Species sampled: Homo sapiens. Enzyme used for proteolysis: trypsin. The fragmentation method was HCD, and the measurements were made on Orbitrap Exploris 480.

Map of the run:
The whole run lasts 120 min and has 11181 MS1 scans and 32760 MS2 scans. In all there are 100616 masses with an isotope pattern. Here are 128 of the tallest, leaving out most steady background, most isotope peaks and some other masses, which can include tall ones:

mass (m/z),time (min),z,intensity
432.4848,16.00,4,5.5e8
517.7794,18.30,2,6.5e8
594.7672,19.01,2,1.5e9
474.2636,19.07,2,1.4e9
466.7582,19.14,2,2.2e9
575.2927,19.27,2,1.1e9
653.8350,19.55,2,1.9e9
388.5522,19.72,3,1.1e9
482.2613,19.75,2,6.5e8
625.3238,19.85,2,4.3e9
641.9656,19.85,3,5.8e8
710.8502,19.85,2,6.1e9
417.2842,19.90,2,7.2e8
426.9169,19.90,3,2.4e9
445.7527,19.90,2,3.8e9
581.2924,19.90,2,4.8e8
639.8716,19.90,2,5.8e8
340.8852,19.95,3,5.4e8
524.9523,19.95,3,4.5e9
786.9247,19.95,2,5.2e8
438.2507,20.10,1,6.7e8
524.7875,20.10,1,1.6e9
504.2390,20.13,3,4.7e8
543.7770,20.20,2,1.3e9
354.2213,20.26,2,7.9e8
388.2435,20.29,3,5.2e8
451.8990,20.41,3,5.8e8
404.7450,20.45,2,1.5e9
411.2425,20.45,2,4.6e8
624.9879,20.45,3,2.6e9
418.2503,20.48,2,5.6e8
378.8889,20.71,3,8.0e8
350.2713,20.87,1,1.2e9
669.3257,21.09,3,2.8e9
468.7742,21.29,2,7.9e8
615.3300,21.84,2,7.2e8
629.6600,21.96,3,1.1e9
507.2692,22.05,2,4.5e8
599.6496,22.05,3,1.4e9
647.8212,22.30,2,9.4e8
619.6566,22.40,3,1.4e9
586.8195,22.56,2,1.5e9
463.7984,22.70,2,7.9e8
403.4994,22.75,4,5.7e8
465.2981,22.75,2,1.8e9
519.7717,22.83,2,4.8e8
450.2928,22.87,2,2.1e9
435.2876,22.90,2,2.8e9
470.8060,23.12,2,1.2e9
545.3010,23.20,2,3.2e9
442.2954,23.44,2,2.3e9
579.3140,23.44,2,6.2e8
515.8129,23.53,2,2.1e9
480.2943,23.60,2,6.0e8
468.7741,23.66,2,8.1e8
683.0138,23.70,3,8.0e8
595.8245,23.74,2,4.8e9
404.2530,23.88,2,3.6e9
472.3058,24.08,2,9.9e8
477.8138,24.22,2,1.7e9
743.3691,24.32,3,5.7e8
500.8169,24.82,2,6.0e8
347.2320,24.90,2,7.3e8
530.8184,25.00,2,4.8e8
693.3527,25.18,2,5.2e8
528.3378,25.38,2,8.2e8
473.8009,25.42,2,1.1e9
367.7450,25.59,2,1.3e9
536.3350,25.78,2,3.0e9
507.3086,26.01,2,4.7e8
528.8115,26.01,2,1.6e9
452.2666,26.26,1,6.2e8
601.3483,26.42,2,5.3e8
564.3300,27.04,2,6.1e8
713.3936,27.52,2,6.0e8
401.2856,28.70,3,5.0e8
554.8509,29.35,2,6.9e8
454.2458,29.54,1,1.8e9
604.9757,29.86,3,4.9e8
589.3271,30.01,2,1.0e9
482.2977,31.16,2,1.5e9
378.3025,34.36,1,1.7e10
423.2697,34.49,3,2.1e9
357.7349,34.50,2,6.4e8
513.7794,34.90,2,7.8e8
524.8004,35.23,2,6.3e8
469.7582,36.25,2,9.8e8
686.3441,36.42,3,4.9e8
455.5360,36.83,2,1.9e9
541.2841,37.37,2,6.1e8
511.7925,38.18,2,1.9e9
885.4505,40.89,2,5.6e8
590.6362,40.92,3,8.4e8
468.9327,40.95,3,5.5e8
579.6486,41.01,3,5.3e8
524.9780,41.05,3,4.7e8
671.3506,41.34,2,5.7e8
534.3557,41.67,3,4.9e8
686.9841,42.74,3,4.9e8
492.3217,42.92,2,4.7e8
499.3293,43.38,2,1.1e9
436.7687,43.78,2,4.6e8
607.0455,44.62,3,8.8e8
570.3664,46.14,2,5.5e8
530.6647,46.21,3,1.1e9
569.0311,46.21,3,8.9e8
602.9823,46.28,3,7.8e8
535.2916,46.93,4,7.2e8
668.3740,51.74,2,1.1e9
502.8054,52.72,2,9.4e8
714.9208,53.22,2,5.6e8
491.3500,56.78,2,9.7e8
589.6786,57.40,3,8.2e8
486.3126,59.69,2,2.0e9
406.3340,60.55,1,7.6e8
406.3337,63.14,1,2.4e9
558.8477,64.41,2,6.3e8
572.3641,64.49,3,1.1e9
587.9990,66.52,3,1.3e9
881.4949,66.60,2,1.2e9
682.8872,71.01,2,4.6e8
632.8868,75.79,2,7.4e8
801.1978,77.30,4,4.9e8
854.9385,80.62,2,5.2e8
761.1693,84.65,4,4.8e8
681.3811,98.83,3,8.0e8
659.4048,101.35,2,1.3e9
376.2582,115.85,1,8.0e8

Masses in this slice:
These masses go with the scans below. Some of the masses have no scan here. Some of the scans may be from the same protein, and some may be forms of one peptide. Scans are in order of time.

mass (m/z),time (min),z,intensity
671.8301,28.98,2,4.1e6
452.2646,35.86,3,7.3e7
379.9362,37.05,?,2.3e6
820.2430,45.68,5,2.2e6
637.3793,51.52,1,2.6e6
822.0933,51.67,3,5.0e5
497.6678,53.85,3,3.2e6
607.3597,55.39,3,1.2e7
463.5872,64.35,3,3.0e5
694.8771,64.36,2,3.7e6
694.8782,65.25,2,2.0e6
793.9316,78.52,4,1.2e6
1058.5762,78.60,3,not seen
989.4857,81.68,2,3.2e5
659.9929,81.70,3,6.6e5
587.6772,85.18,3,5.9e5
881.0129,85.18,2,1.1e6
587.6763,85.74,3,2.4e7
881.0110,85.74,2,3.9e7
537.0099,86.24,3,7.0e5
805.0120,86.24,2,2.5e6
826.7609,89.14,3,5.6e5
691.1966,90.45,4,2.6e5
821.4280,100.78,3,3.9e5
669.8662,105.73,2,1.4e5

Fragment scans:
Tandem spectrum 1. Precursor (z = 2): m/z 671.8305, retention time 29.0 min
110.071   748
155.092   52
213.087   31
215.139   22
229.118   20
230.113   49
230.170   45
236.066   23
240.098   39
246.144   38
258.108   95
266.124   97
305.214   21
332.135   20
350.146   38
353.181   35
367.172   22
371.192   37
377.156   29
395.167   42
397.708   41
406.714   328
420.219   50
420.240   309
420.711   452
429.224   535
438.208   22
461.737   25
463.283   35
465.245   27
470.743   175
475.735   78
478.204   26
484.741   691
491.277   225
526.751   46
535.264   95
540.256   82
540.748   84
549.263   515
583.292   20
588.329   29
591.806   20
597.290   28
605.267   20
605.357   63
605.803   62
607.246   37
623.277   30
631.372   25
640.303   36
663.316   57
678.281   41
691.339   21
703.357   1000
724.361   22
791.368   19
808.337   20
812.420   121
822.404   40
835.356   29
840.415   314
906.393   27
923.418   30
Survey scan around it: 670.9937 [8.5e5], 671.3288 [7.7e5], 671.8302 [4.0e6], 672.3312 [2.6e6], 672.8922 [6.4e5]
Interpretation: (tmtpro)-DAPDHQELN 0.99
Source protein: Complement C3 (C3, P01024)
Peak annotations: 110.071 = Imm-H, 213.087 = internal PD, 229.118 = y2-NH3, 230.113 = internal QE-CO, 240.098 = internal QE-H2O, 246.144 = y2, 258.108 = internal QE, 266.124 = internal HQ, 305.214 = tag ion, 350.146 = internal PDH, 353.181 = internal QEL-H2O, 371.192 = internal QEL, 377.156 = internal HQE-H2O, 395.167 = internal HQE, 420.240 = b1, 420.711 = b5++, 463.283 = a2, 475.735 = b6-H2O++, 478.204 = internal PDHQ, 484.741 = b6++, 491.277 = b2, 540.256 = b7-H2O++, 540.748 = b7-NH3++, 549.263 = b7++, 588.329 = b3, 597.290 = b8-NH3++, 605.803 = b8++, 607.246 = internal PDHQE, 623.277 = y5-NH3, 640.303 = y5, 663.316 = prec-NH3++, 703.357 = b4, 812.420 = a5, 822.404 = b5-H2O, 835.356 = y7-NH3, 840.415 = b5, 906.393 = y8-NH3, 923.418 = y8

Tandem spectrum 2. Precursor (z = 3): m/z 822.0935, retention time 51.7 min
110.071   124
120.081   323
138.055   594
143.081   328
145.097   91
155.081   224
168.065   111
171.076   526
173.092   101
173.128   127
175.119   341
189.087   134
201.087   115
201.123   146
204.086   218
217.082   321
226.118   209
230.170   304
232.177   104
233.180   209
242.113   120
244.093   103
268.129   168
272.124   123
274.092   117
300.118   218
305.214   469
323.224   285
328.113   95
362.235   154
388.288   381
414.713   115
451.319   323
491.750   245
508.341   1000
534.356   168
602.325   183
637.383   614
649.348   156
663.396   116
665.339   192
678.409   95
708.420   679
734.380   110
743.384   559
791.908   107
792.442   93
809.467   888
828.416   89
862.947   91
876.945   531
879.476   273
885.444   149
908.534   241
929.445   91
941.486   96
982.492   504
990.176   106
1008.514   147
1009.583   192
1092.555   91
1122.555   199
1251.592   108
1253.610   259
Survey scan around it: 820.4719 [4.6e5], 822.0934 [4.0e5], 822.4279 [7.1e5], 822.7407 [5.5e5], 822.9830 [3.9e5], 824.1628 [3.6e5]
Interpretation: SEETK(tmtpro)ENEGFTVTAEGK(tmtpro) 0.99
Source protein: Complement C3 (C3, P01024)
Peak annotations: 120.081 = Imm-F, 189.087 = a2, 217.082 = b2, 305.214 = tag ion, 328.113 = b3-H2O, 451.319 = y1, 508.341 = y2, 637.383 = y3, 663.396 = internal ETK(tmtpro), 708.420 = y4, 792.442 = y5-NH3, 809.467 = y5, 879.476 = b5, 908.534 = y6, 1008.514 = b6, 1009.583 = y7, 1122.555 = b7, 1251.592 = b8

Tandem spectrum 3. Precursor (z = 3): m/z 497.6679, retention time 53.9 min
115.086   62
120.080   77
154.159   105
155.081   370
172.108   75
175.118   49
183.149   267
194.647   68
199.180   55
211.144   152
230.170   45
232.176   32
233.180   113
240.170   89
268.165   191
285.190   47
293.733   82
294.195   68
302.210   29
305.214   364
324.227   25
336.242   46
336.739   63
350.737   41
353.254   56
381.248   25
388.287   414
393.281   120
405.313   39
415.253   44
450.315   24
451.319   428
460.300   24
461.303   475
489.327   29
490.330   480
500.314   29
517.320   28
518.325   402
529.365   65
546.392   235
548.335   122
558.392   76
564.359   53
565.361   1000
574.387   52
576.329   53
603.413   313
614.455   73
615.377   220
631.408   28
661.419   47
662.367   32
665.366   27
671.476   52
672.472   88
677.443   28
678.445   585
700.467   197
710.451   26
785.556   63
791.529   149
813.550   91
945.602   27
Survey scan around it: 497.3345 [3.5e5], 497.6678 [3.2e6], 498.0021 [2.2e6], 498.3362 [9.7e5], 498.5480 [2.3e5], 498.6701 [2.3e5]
Interpretation: LK(tmtpro)GPLLNK(tmtpro) 0.99
Source protein: Complement C3 (C3, P01024)
Peak annotations: 268.165 = internal GPL, 302.210 = b3++, 305.214 = tag ion, 324.227 = internal PLL, 350.737 = b4++, 381.248 = internal GPLL, 451.319 = y1, 529.365 = b2-NH3, 546.392 = b2, 548.335 = y2-NH3, 565.361 = y2, 603.413 = b3, 661.419 = y3-NH3, 672.472 = a4, 678.445 = y3, 700.467 = b4, 785.556 = a5, 791.529 = y4, 813.550 = b5, 945.602 = y6

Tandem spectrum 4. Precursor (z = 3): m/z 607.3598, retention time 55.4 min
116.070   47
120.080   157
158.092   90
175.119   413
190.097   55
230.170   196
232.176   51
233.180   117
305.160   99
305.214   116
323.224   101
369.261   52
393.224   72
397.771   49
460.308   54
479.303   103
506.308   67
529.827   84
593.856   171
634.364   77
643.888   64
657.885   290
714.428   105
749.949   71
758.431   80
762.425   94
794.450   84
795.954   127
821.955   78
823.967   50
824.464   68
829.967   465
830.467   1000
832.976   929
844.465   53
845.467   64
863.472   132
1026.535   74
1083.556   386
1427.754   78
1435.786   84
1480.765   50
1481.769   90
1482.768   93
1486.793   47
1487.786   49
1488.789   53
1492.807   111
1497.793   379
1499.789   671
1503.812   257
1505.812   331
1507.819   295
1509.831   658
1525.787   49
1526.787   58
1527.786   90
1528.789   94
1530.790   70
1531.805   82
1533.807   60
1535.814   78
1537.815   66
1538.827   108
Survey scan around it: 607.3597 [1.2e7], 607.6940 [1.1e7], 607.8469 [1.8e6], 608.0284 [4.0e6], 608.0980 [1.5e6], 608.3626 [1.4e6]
Interpretation: (tmtpro)-K(tmtpro)GYTQQLAFR 0.99
Source protein: Complement C3 (C3, P01024)
Peak annotations: 120.080 = Imm-F, 158.092 = y1-NH3, 175.119 = y1, 305.160 = y2-NH3, 305.214 = tag ion, 369.261 = b1++, 393.224 = y3, 397.771 = b2++, 479.303 = b3++, 506.308 = y4, 529.827 = b4++, 593.856 = b5++, 634.364 = y5, 657.885 = b6++, 714.428 = b7++, 749.949 = b8++, 762.425 = y6, 845.467 = y7-H2O, 863.472 = y7, 1026.535 = y8, 1083.556 = y9

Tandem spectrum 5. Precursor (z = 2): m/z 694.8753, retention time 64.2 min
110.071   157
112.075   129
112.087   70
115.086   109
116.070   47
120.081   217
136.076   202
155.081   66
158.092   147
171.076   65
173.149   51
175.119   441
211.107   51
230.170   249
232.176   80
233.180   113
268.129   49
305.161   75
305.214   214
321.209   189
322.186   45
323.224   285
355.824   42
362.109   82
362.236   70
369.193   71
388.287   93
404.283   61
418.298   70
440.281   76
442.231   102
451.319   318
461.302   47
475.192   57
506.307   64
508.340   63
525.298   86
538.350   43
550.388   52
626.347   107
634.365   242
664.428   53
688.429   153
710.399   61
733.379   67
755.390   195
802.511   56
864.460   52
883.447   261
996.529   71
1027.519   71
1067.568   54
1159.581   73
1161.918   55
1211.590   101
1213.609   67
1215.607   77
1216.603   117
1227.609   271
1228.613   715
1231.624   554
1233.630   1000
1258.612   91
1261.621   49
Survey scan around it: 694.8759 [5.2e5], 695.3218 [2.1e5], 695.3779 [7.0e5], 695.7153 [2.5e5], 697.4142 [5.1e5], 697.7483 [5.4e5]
Relative to scan 4, the neutral mass is about 431.32 Da lighter. Recurring here: that scan's y1, y4 and y5.
Interpretation: (tmtpro)-GYTQ(deam)QLAFR 0.99
Source protein: Complement C3 (C3, P01024)
Peak annotations: 112.087 = Imm-R-NH3, 120.081 = Imm-F, 136.076 = Imm-Y, 158.092 = y1-NH3, 175.119 = y1, 305.161 = y2-NH3, 305.214 = tag ion, 322.186 = y2, 362.236 = b1, 442.231 = internal Q(deam)QLA, 506.307 = y4, 525.298 = b2, 626.347 = b3, 634.365 = y5, 755.390 = b4, 864.460 = y7, 883.447 = b5, 996.529 = b6, 1027.519 = y8, 1067.568 = b7

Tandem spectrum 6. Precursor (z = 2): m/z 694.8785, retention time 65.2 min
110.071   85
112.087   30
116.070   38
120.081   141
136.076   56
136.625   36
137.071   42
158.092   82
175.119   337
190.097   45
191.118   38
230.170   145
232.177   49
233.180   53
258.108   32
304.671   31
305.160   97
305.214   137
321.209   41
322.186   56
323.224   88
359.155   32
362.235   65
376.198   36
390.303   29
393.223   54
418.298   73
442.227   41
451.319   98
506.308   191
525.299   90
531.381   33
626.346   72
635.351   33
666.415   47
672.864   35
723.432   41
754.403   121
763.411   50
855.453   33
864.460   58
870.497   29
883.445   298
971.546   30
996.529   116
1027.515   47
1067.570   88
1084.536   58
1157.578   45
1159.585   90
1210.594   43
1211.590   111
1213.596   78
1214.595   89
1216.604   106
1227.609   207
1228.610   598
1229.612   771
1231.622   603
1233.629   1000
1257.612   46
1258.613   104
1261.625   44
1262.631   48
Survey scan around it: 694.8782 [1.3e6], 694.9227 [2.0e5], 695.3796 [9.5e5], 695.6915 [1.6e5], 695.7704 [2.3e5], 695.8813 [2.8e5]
Same precursor as scan 5. A modification may sit on another residue here, which would move the fragments between the two sites. Recurring here: scan 5's b5, b6, b7, y1, y2, y4, y7 and y8.
Interpretation: (tmtpro)-GYTQQ(deam)LAFR 0.99
Source protein: Complement C3 (C3, P01024)
Peak annotations: 112.087 = Imm-R-NH3, 120.081 = Imm-F, 136.076 = Imm-Y, 158.092 = y1-NH3, 175.119 = y1, 305.160 = y2-NH3, 305.214 = tag ion, 322.186 = y2, 359.155 = internal TQQ(deam), 362.235 = b1, 376.198 = y3-NH3, 393.223 = y3, 442.227 = internal QQ(deam)LA, 506.308 = y4, 525.299 = b2, 626.346 = b3, 635.351 = y5, 754.403 = b4, 763.411 = y6, 855.453 = a5, 864.460 = y7, 883.445 = b5, 996.529 = b6, 1027.515 = y8, 1067.570 = b7

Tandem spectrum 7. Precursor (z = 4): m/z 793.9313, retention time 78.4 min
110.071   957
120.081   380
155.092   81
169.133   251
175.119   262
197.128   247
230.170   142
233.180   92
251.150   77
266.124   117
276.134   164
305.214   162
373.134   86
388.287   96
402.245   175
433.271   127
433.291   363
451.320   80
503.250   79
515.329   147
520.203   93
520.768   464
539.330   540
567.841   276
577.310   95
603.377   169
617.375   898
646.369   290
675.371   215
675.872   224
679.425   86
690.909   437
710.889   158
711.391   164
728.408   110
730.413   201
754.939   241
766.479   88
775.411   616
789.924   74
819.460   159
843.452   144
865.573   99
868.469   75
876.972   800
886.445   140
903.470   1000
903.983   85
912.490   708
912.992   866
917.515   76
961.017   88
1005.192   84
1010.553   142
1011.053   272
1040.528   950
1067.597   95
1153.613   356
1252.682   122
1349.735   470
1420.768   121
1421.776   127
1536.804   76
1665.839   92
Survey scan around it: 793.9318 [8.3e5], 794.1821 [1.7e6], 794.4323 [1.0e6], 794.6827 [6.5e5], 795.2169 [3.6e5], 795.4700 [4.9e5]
Interpretation: (tmtpro)-QK(tmtpro)PDGVFQEDAPVIHQEMIGGLR 0.99
Source protein: Complement C3 (C3, P01024)
Peak annotations: 110.071 = Imm-H, 120.081 = Imm-F, 169.133 = internal PV-CO, 175.119 = y1, 197.128 = internal PV, 251.150 = internal IH, 266.124 = internal HQ, 276.134 = internal FQ, 305.214 = tag ion, 373.134 = internal QED, 402.245 = y4, 433.271 = b1, 433.291 = b2++, 515.329 = y5, 520.203 = internal FQED, 520.768 = y9++, 539.330 = b4++, 567.841 = b5++, 577.310 = y10++, 617.375 = b6++, 646.369 = y6, 675.371 = y12++, 675.872 = y12++ isotope, 690.909 = b7++, 710.889 = y13++, 711.391 = y13++ isotope, 754.939 = b8++, 775.411 = y7, 819.460 = b9++, 865.573 = b2, 876.972 = b10++, 886.445 = y8-NH3, 903.470 = y8, 903.983 = b11-NH3++, 912.490 = b11++, 912.992 = b11++ isotope, 961.017 = b12++, 1010.553 = b13++, 1011.053 = b13++ isotope, 1040.528 = y9, 1153.613 = y10, 1252.682 = y11, 1349.735 = y12, 1420.768 = y13, 1421.776 = y13 isotope

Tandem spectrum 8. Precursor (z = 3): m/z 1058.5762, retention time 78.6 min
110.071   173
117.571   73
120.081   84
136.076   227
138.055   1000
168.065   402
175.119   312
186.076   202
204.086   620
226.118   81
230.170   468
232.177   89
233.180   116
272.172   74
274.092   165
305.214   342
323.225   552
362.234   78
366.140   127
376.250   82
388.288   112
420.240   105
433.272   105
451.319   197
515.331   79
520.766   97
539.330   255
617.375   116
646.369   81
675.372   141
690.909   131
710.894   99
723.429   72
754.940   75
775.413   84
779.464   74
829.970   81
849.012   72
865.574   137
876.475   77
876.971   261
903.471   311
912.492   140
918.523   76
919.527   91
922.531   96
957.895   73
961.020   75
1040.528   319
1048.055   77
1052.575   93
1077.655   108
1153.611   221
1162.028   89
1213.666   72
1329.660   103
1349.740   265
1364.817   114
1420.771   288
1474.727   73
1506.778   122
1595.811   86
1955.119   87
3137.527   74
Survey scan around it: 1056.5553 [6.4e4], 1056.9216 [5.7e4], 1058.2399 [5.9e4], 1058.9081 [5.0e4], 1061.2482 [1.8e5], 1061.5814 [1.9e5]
Interpretation: (tmtpro)-QK(tmtpro)PDGVFQEDAPVIHQEMIGGLR isolated at M+1 0.99
Source protein: Complement C3 (C3, P01024)
Peak annotations: 110.071 = Imm-H, 120.081 = Imm-F, 175.119 = y1, 305.214 = tag ion, 433.272 = b1, 515.331 = y5, 520.766 = y9++, 539.330 = b4++, 617.375 = b6++, 646.369 = y6, 675.372 = y12++, 690.909 = b7++, 710.894 = y13++, 754.940 = b8++, 775.413 = y7, 865.574 = b2, 876.971 = b10++, 903.471 = y8, 912.492 = b11++, 961.020 = b12++, 1040.528 = y9, 1077.655 = b4, 1153.611 = y10, 1349.740 = y12, 1420.771 = y13

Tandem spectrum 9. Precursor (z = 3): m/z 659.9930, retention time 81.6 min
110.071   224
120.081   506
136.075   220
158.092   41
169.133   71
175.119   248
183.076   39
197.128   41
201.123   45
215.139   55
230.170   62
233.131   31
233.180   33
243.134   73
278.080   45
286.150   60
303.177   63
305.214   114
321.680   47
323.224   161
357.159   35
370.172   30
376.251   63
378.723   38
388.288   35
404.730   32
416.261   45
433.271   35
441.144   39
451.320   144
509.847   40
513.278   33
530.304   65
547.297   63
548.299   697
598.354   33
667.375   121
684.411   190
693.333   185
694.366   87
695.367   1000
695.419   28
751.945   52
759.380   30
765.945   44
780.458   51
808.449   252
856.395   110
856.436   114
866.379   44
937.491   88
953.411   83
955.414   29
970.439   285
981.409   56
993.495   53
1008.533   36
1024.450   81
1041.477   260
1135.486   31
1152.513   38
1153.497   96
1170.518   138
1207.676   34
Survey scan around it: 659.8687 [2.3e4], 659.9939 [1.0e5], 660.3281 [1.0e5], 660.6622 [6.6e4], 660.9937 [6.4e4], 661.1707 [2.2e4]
Interpretation: (tmtpro)-AGDFLEANYM(diox)NLQR 0.90
Source protein: Complement C3 (C3, P01024)
Peak annotations: 120.081 = Imm-F, 136.075 = Imm-Y, 158.092 = y1-NH3, 175.119 = y1, 215.139 = internal LE-CO, 243.134 = internal LE, 278.080 = internal M(diox)N, 286.150 = y2-NH3, 303.177 = y2, 305.214 = tag ion, 376.251 = b1, 416.261 = y3, 433.271 = b2, 441.144 = internal NYM(diox), 513.278 = y4-NH3, 530.304 = y4, 548.299 = b3, 667.375 = a4, 693.333 = y5, 695.367 = b4, 780.458 = a5, 808.449 = b5, 856.395 = y6, 937.491 = b6, 953.411 = y7-NH3, 970.439 = y7, 1008.533 = b7, 1024.450 = y8-NH3, 1041.477 = y8, 1152.513 = y9-H2O, 1153.497 = y9-NH3, 1170.518 = y9

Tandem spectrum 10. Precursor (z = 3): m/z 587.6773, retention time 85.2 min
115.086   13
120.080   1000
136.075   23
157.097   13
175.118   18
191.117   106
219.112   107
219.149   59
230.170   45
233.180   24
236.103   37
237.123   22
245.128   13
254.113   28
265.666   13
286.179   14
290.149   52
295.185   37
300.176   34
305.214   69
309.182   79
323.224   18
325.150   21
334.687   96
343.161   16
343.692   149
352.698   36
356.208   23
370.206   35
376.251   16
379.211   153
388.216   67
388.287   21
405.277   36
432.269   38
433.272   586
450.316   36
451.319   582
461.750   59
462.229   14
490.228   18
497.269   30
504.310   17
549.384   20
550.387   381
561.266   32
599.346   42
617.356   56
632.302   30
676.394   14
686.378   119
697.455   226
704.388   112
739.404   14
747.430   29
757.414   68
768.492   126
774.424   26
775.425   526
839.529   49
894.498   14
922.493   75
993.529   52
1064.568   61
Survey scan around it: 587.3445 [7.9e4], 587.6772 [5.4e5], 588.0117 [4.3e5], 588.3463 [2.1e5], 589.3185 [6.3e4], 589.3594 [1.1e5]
Interpretation: (tmtpro)-QPSSAFAAFVK(tmtpro) 0.99
Source protein: Complement C3 (C3, P01024)
Peak annotations: 120.080 = Imm-F, 191.117 = internal AF-CO, 219.112 = internal AF, 290.149 = internal AFA, 305.214 = tag ion, 343.161 = internal PSSA, 405.277 = a1, 433.272 = b1, 451.319 = y1, 490.228 = internal PSSAF, 550.387 = y2, 561.266 = internal PSSAFA, 599.346 = b3-H2O, 617.356 = b3, 676.394 = a4, 686.378 = b4-H2O, 697.455 = y3, 704.388 = b4, 747.430 = a5, 757.414 = b5-H2O, 768.492 = y4, 775.425 = b5, 839.529 = y5, 894.498 = a6, 922.493 = b6, 993.529 = b7, 1064.568 = b8

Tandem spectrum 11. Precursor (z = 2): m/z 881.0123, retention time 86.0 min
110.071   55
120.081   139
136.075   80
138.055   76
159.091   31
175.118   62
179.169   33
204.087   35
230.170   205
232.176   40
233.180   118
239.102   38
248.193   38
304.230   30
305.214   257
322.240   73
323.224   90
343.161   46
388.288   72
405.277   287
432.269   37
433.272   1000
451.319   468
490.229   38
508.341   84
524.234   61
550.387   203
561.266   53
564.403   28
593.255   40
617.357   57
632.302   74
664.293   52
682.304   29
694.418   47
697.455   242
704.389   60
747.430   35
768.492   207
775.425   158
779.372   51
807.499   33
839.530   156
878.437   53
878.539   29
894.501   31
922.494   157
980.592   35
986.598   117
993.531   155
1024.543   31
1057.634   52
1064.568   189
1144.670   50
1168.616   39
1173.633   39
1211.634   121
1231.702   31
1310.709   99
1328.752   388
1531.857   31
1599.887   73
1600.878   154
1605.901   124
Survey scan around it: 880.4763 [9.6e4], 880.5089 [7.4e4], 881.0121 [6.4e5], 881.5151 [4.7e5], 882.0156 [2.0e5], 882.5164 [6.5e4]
The same neutral mass as scan 10, at another charge. Recurring here: scan 10's b6, b7, b8, y1, y2, y3, y4 and y5.
Interpretation: (tmtpro)-QPSSAFAAFVK(tmtpro) 0.99
Source protein: Complement C3 (C3, P01024)
Peak annotations: 120.081 = Imm-F, 305.214 = tag ion, 343.161 = internal PSSA, 405.277 = a1, 433.272 = b1, 451.319 = y1, 490.229 = internal PSSAF, 550.387 = y2, 561.266 = internal PSSAFA, 617.357 = b3, 697.455 = y3, 704.389 = b4, 747.430 = a5, 768.492 = y4, 775.425 = b5, 839.530 = y5, 894.501 = a6, 922.494 = b6, 986.598 = y6, 993.531 = b7, 1057.634 = y7, 1064.568 = b8, 1144.670 = y8, 1211.634 = b9, 1231.702 = y9, 1310.709 = b10, 1328.752 = y10

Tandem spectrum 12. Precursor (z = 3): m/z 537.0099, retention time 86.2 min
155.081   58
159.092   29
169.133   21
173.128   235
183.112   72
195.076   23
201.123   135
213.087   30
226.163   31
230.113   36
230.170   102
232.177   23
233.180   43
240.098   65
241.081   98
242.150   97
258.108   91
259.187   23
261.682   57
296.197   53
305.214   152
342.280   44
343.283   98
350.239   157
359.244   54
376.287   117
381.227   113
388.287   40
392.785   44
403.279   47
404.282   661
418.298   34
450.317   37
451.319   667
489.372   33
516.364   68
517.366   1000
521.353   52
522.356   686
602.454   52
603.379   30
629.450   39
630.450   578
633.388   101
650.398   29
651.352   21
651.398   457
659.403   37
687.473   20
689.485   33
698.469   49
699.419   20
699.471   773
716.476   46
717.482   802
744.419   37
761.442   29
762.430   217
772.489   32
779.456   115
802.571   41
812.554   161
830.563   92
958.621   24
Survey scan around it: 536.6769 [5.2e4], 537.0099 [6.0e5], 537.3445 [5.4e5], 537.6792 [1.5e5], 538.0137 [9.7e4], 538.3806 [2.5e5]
Interpretation: (tmtpro)-VLISLQEAK(tmtpro) 0.99
Source protein: Complement C3 (C3, P01024)
Peak annotations: 173.128 = internal IS-CO, 183.112 = internal IS-H2O, 201.123 = internal IS, 226.163 = y1++, 230.113 = internal QE-CO, 240.098 = internal QE-H2O, 242.150 = internal LQ, 258.108 = internal QE, 261.682 = y2++, 305.214 = tag ion, 376.287 = a1, 381.227 = y4-H2O++, 404.282 = b1, 451.319 = y1, 489.372 = a2, 517.366 = b2, 522.356 = y2, 602.454 = a3, 603.379 = y8++, 630.450 = b3, 633.388 = y3-H2O, 651.398 = y3, 689.485 = a4, 699.471 = b4-H2O, 717.482 = b4, 761.442 = y4-H2O, 762.430 = y4-NH3, 779.456 = y4, 802.571 = a5, 812.554 = b5-H2O, 830.563 = b5, 958.621 = b6

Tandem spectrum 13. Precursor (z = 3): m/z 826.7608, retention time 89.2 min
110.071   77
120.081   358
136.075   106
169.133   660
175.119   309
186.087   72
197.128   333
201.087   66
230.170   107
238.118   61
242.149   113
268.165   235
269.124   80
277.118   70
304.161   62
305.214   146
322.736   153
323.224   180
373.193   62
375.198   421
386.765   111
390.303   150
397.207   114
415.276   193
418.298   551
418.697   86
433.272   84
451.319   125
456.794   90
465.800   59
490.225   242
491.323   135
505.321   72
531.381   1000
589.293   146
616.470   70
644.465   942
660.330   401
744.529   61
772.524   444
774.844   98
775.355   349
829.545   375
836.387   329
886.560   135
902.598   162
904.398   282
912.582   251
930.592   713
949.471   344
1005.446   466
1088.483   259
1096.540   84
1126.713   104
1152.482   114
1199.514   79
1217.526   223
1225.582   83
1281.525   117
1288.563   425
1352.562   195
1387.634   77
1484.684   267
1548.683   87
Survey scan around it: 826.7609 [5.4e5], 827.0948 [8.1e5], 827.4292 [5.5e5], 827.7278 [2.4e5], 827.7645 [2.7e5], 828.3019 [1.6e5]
Interpretation: (tmtpro)-ILLQGTPVAQ(deam)M(ox)TEDAVDAER 0.99
Source protein: Complement C3 (C3, P01024)
Peak annotations: 169.133 = internal PV-CO, 175.119 = y1, 186.087 = internal QG, 197.128 = internal PV, 201.087 = internal AQ(deam), 242.149 = internal LQ, 268.165 = internal PVA, 304.161 = y2, 305.214 = tag ion, 375.198 = y3, 390.303 = a1, 397.207 = internal PVAQ(deam), 418.298 = b1, 490.225 = y4, 531.381 = b2, 589.293 = y5, 616.470 = a3, 644.465 = b3, 660.330 = y6, 744.529 = a4, 772.524 = b4, 774.844 = y14++, 775.355 = y7, 829.545 = b5, 902.598 = a6, 904.398 = y8, 912.582 = b6-H2O, 930.592 = b6, 1005.446 = y9, 1088.483 = y10-CH4SO, 1126.713 = b8, 1152.482 = y10, 1217.526 = y11-CH4SO, 1281.525 = y11, 1288.563 = y12-CH4SO, 1352.562 = y12, 1387.634 = y13-CH4SO, 1484.684 = y14-CH4SO, 1548.683 = y14

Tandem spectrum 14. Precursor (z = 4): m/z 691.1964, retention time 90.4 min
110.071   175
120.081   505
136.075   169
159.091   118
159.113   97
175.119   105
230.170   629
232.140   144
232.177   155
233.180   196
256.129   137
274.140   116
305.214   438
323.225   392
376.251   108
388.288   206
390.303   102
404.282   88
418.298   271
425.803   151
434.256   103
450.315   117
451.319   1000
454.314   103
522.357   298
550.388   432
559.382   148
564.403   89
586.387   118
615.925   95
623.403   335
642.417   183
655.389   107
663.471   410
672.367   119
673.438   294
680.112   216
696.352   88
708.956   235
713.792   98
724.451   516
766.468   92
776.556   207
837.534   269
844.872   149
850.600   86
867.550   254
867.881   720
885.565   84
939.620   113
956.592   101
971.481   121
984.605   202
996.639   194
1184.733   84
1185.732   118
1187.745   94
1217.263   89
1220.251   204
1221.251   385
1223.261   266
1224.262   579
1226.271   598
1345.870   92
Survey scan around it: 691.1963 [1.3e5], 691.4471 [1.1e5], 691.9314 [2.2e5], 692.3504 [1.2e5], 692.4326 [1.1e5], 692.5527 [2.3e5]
Interpretation: (tmtpro)-LK(tmtpro)GPLLN(deam)K(tmtpro)FLTTAK(tmtpro) 0.99
Source protein: Complement C3 (C3, P01024)
Peak annotations: 120.081 = Imm-F, 256.129 = internal TTA-H2O, 274.140 = internal TTA, 305.214 = tag ion, 390.303 = a1, 418.298 = b1, 425.803 = b2++, 451.319 = y1, 454.314 = b3++, 522.357 = y2, 559.382 = b5++, 615.925 = b6++, 623.403 = y3, 642.417 = b9+++, 673.438 = b7++, 680.112 = b10+++, 708.956 = y7++, 713.792 = b11+++, 724.451 = y4, 766.468 = y8++, 837.534 = y5, 850.600 = b2, 956.592 = y12++, 984.605 = y6, 1345.870 = b7

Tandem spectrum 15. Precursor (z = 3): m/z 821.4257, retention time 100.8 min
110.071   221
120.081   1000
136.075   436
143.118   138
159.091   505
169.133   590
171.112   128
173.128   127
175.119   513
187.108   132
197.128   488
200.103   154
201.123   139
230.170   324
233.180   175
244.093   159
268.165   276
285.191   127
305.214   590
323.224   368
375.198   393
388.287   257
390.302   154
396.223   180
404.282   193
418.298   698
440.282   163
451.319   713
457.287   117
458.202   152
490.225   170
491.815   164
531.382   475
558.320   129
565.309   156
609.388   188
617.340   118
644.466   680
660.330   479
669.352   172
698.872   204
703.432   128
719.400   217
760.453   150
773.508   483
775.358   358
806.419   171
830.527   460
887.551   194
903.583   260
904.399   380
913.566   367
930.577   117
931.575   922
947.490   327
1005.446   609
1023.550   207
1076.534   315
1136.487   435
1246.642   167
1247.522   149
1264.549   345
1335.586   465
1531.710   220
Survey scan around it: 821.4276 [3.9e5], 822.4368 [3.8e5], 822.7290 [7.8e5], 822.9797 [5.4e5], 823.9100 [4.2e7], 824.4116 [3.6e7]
Against scan 13, this peptide measures about 16.01 Da lighter. The peaks in common include that scan's b3, y1, y3, y4, y6, y7, y8 and y9. Shifted by that mass: scan 13's y10 to 1136.487.
Interpretation: (tmtpro)-ILLQ(deam)GTPVAQMTEDAVDAER 0.99
Source protein: Complement C3 (C3, P01024)
Peak annotations: 143.118 = internal VA-CO, 169.133 = internal PV-CO, 171.112 = internal VA, 175.119 = y1, 197.128 = internal PV, 200.103 = internal AQ, 268.165 = internal PVA, 305.214 = tag ion, 375.198 = y3, 390.302 = a1, 396.223 = internal PVAQ, 418.298 = b1, 490.225 = y4, 531.382 = b2, 644.466 = b3, 660.330 = y6, 773.508 = b4, 775.358 = y7, 830.527 = b5, 903.583 = a6, 904.399 = y8, 913.566 = b6-H2O, 931.575 = b6, 1005.446 = y9, 1136.487 = y10, 1247.522 = y11-NH3, 1264.549 = y11, 1335.586 = y12, 1531.710 = y14

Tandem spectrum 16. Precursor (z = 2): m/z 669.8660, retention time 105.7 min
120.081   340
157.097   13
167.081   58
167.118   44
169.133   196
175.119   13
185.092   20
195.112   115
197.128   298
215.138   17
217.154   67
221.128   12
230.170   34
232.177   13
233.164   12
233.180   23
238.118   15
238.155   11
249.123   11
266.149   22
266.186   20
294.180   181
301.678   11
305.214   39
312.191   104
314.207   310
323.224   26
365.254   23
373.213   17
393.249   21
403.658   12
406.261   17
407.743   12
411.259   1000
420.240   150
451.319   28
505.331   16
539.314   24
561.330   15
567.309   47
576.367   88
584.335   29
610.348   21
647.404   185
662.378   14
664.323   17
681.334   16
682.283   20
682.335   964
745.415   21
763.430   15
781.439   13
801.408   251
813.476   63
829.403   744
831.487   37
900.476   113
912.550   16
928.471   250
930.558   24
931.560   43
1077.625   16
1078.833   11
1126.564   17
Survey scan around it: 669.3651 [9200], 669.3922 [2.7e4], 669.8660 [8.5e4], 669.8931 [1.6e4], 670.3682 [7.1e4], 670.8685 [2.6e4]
Interpretation: (tmtpro)-DFDFVPPVV 0.99
Source protein: Complement C3 (C3, P01024)
Peak annotations: 120.081 = Imm-F, 167.118 = internal PP-CO, 169.133 = internal VP-CO, 195.112 = internal PP, 197.128 = internal VP, 217.154 = y2, 294.180 = internal VPP, 305.214 = tag ion, 314.207 = y3, 393.249 = y4-H2O, 411.259 = y4, 420.240 = b1, 539.314 = a2, 567.309 = b2, 664.323 = b3-H2O, 682.335 = b3, 801.408 = a4, 829.403 = b4, 900.476 = a5, 928.471 = b5

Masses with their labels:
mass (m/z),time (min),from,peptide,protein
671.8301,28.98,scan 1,(tmtpro)-DAPDHQELN,C3
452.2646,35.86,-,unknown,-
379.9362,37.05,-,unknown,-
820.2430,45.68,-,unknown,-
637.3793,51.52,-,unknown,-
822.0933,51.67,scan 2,SEETK(tmtpro)ENEGFTVTAEGK(tmtpro),C3
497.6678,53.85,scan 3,LK(tmtpro)GPLLNK(tmtpro),C3
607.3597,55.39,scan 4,(tmtpro)-K(tmtpro)GYTQQLAFR,C3
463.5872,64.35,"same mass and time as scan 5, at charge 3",(tmtpro)-GYTQ(deam)QLAFR,C3
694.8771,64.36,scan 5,(tmtpro)-GYTQ(deam)QLAFR,C3
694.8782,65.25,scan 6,(tmtpro)-GYTQQ(deam)LAFR,C3
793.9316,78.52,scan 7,(tmtpro)-QK(tmtpro)PDGVFQEDAPVIHQEMIGGLR,C3
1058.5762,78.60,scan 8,(tmtpro)-QK(tmtpro)PDGVFQEDAPVIHQEMIGGLR isolated at M+1,C3
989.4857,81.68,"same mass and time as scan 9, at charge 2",(tmtpro)-AGDFLEANYM(diox)NLQR,C3
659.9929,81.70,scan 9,(tmtpro)-AGDFLEANYM(diox)NLQR,C3
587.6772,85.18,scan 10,(tmtpro)-QPSSAFAAFVK(tmtpro),C3
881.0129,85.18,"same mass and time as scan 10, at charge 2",(tmtpro)-QPSSAFAAFVK(tmtpro),C3
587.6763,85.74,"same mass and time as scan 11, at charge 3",(tmtpro)-QPSSAFAAFVK(tmtpro),C3
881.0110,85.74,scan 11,(tmtpro)-QPSSAFAAFVK(tmtpro),C3
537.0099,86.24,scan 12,(tmtpro)-VLISLQEAK(tmtpro),C3
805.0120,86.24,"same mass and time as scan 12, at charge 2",(tmtpro)-VLISLQEAK(tmtpro),C3
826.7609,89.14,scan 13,(tmtpro)-ILLQGTPVAQ(deam)M(ox)TEDAVDAER,C3
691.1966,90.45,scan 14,(tmtpro)-LK(tmtpro)GPLLN(deam)K(tmtpro)FLTTAK(tmtpro),C3
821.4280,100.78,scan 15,(tmtpro)-ILLQ(deam)GTPVAQMTEDAVDAER,C3
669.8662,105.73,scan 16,(tmtpro)-DFDFVPPVV,C3

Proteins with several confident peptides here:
- Scans 1, 2, 3, 4, 5, 6, 7, 8, 9, 10, 11, 12, 13, 14, 15 and 16: 12 peptides of Complement C3 (C3, P01024). These scans cover residues 980-999, 1051-1071, 1112-1134, 1147-1155, 1172-1185, 1202-1215, 1245-1253, 1285-1293 and 1321-1337 of its 1663 residues.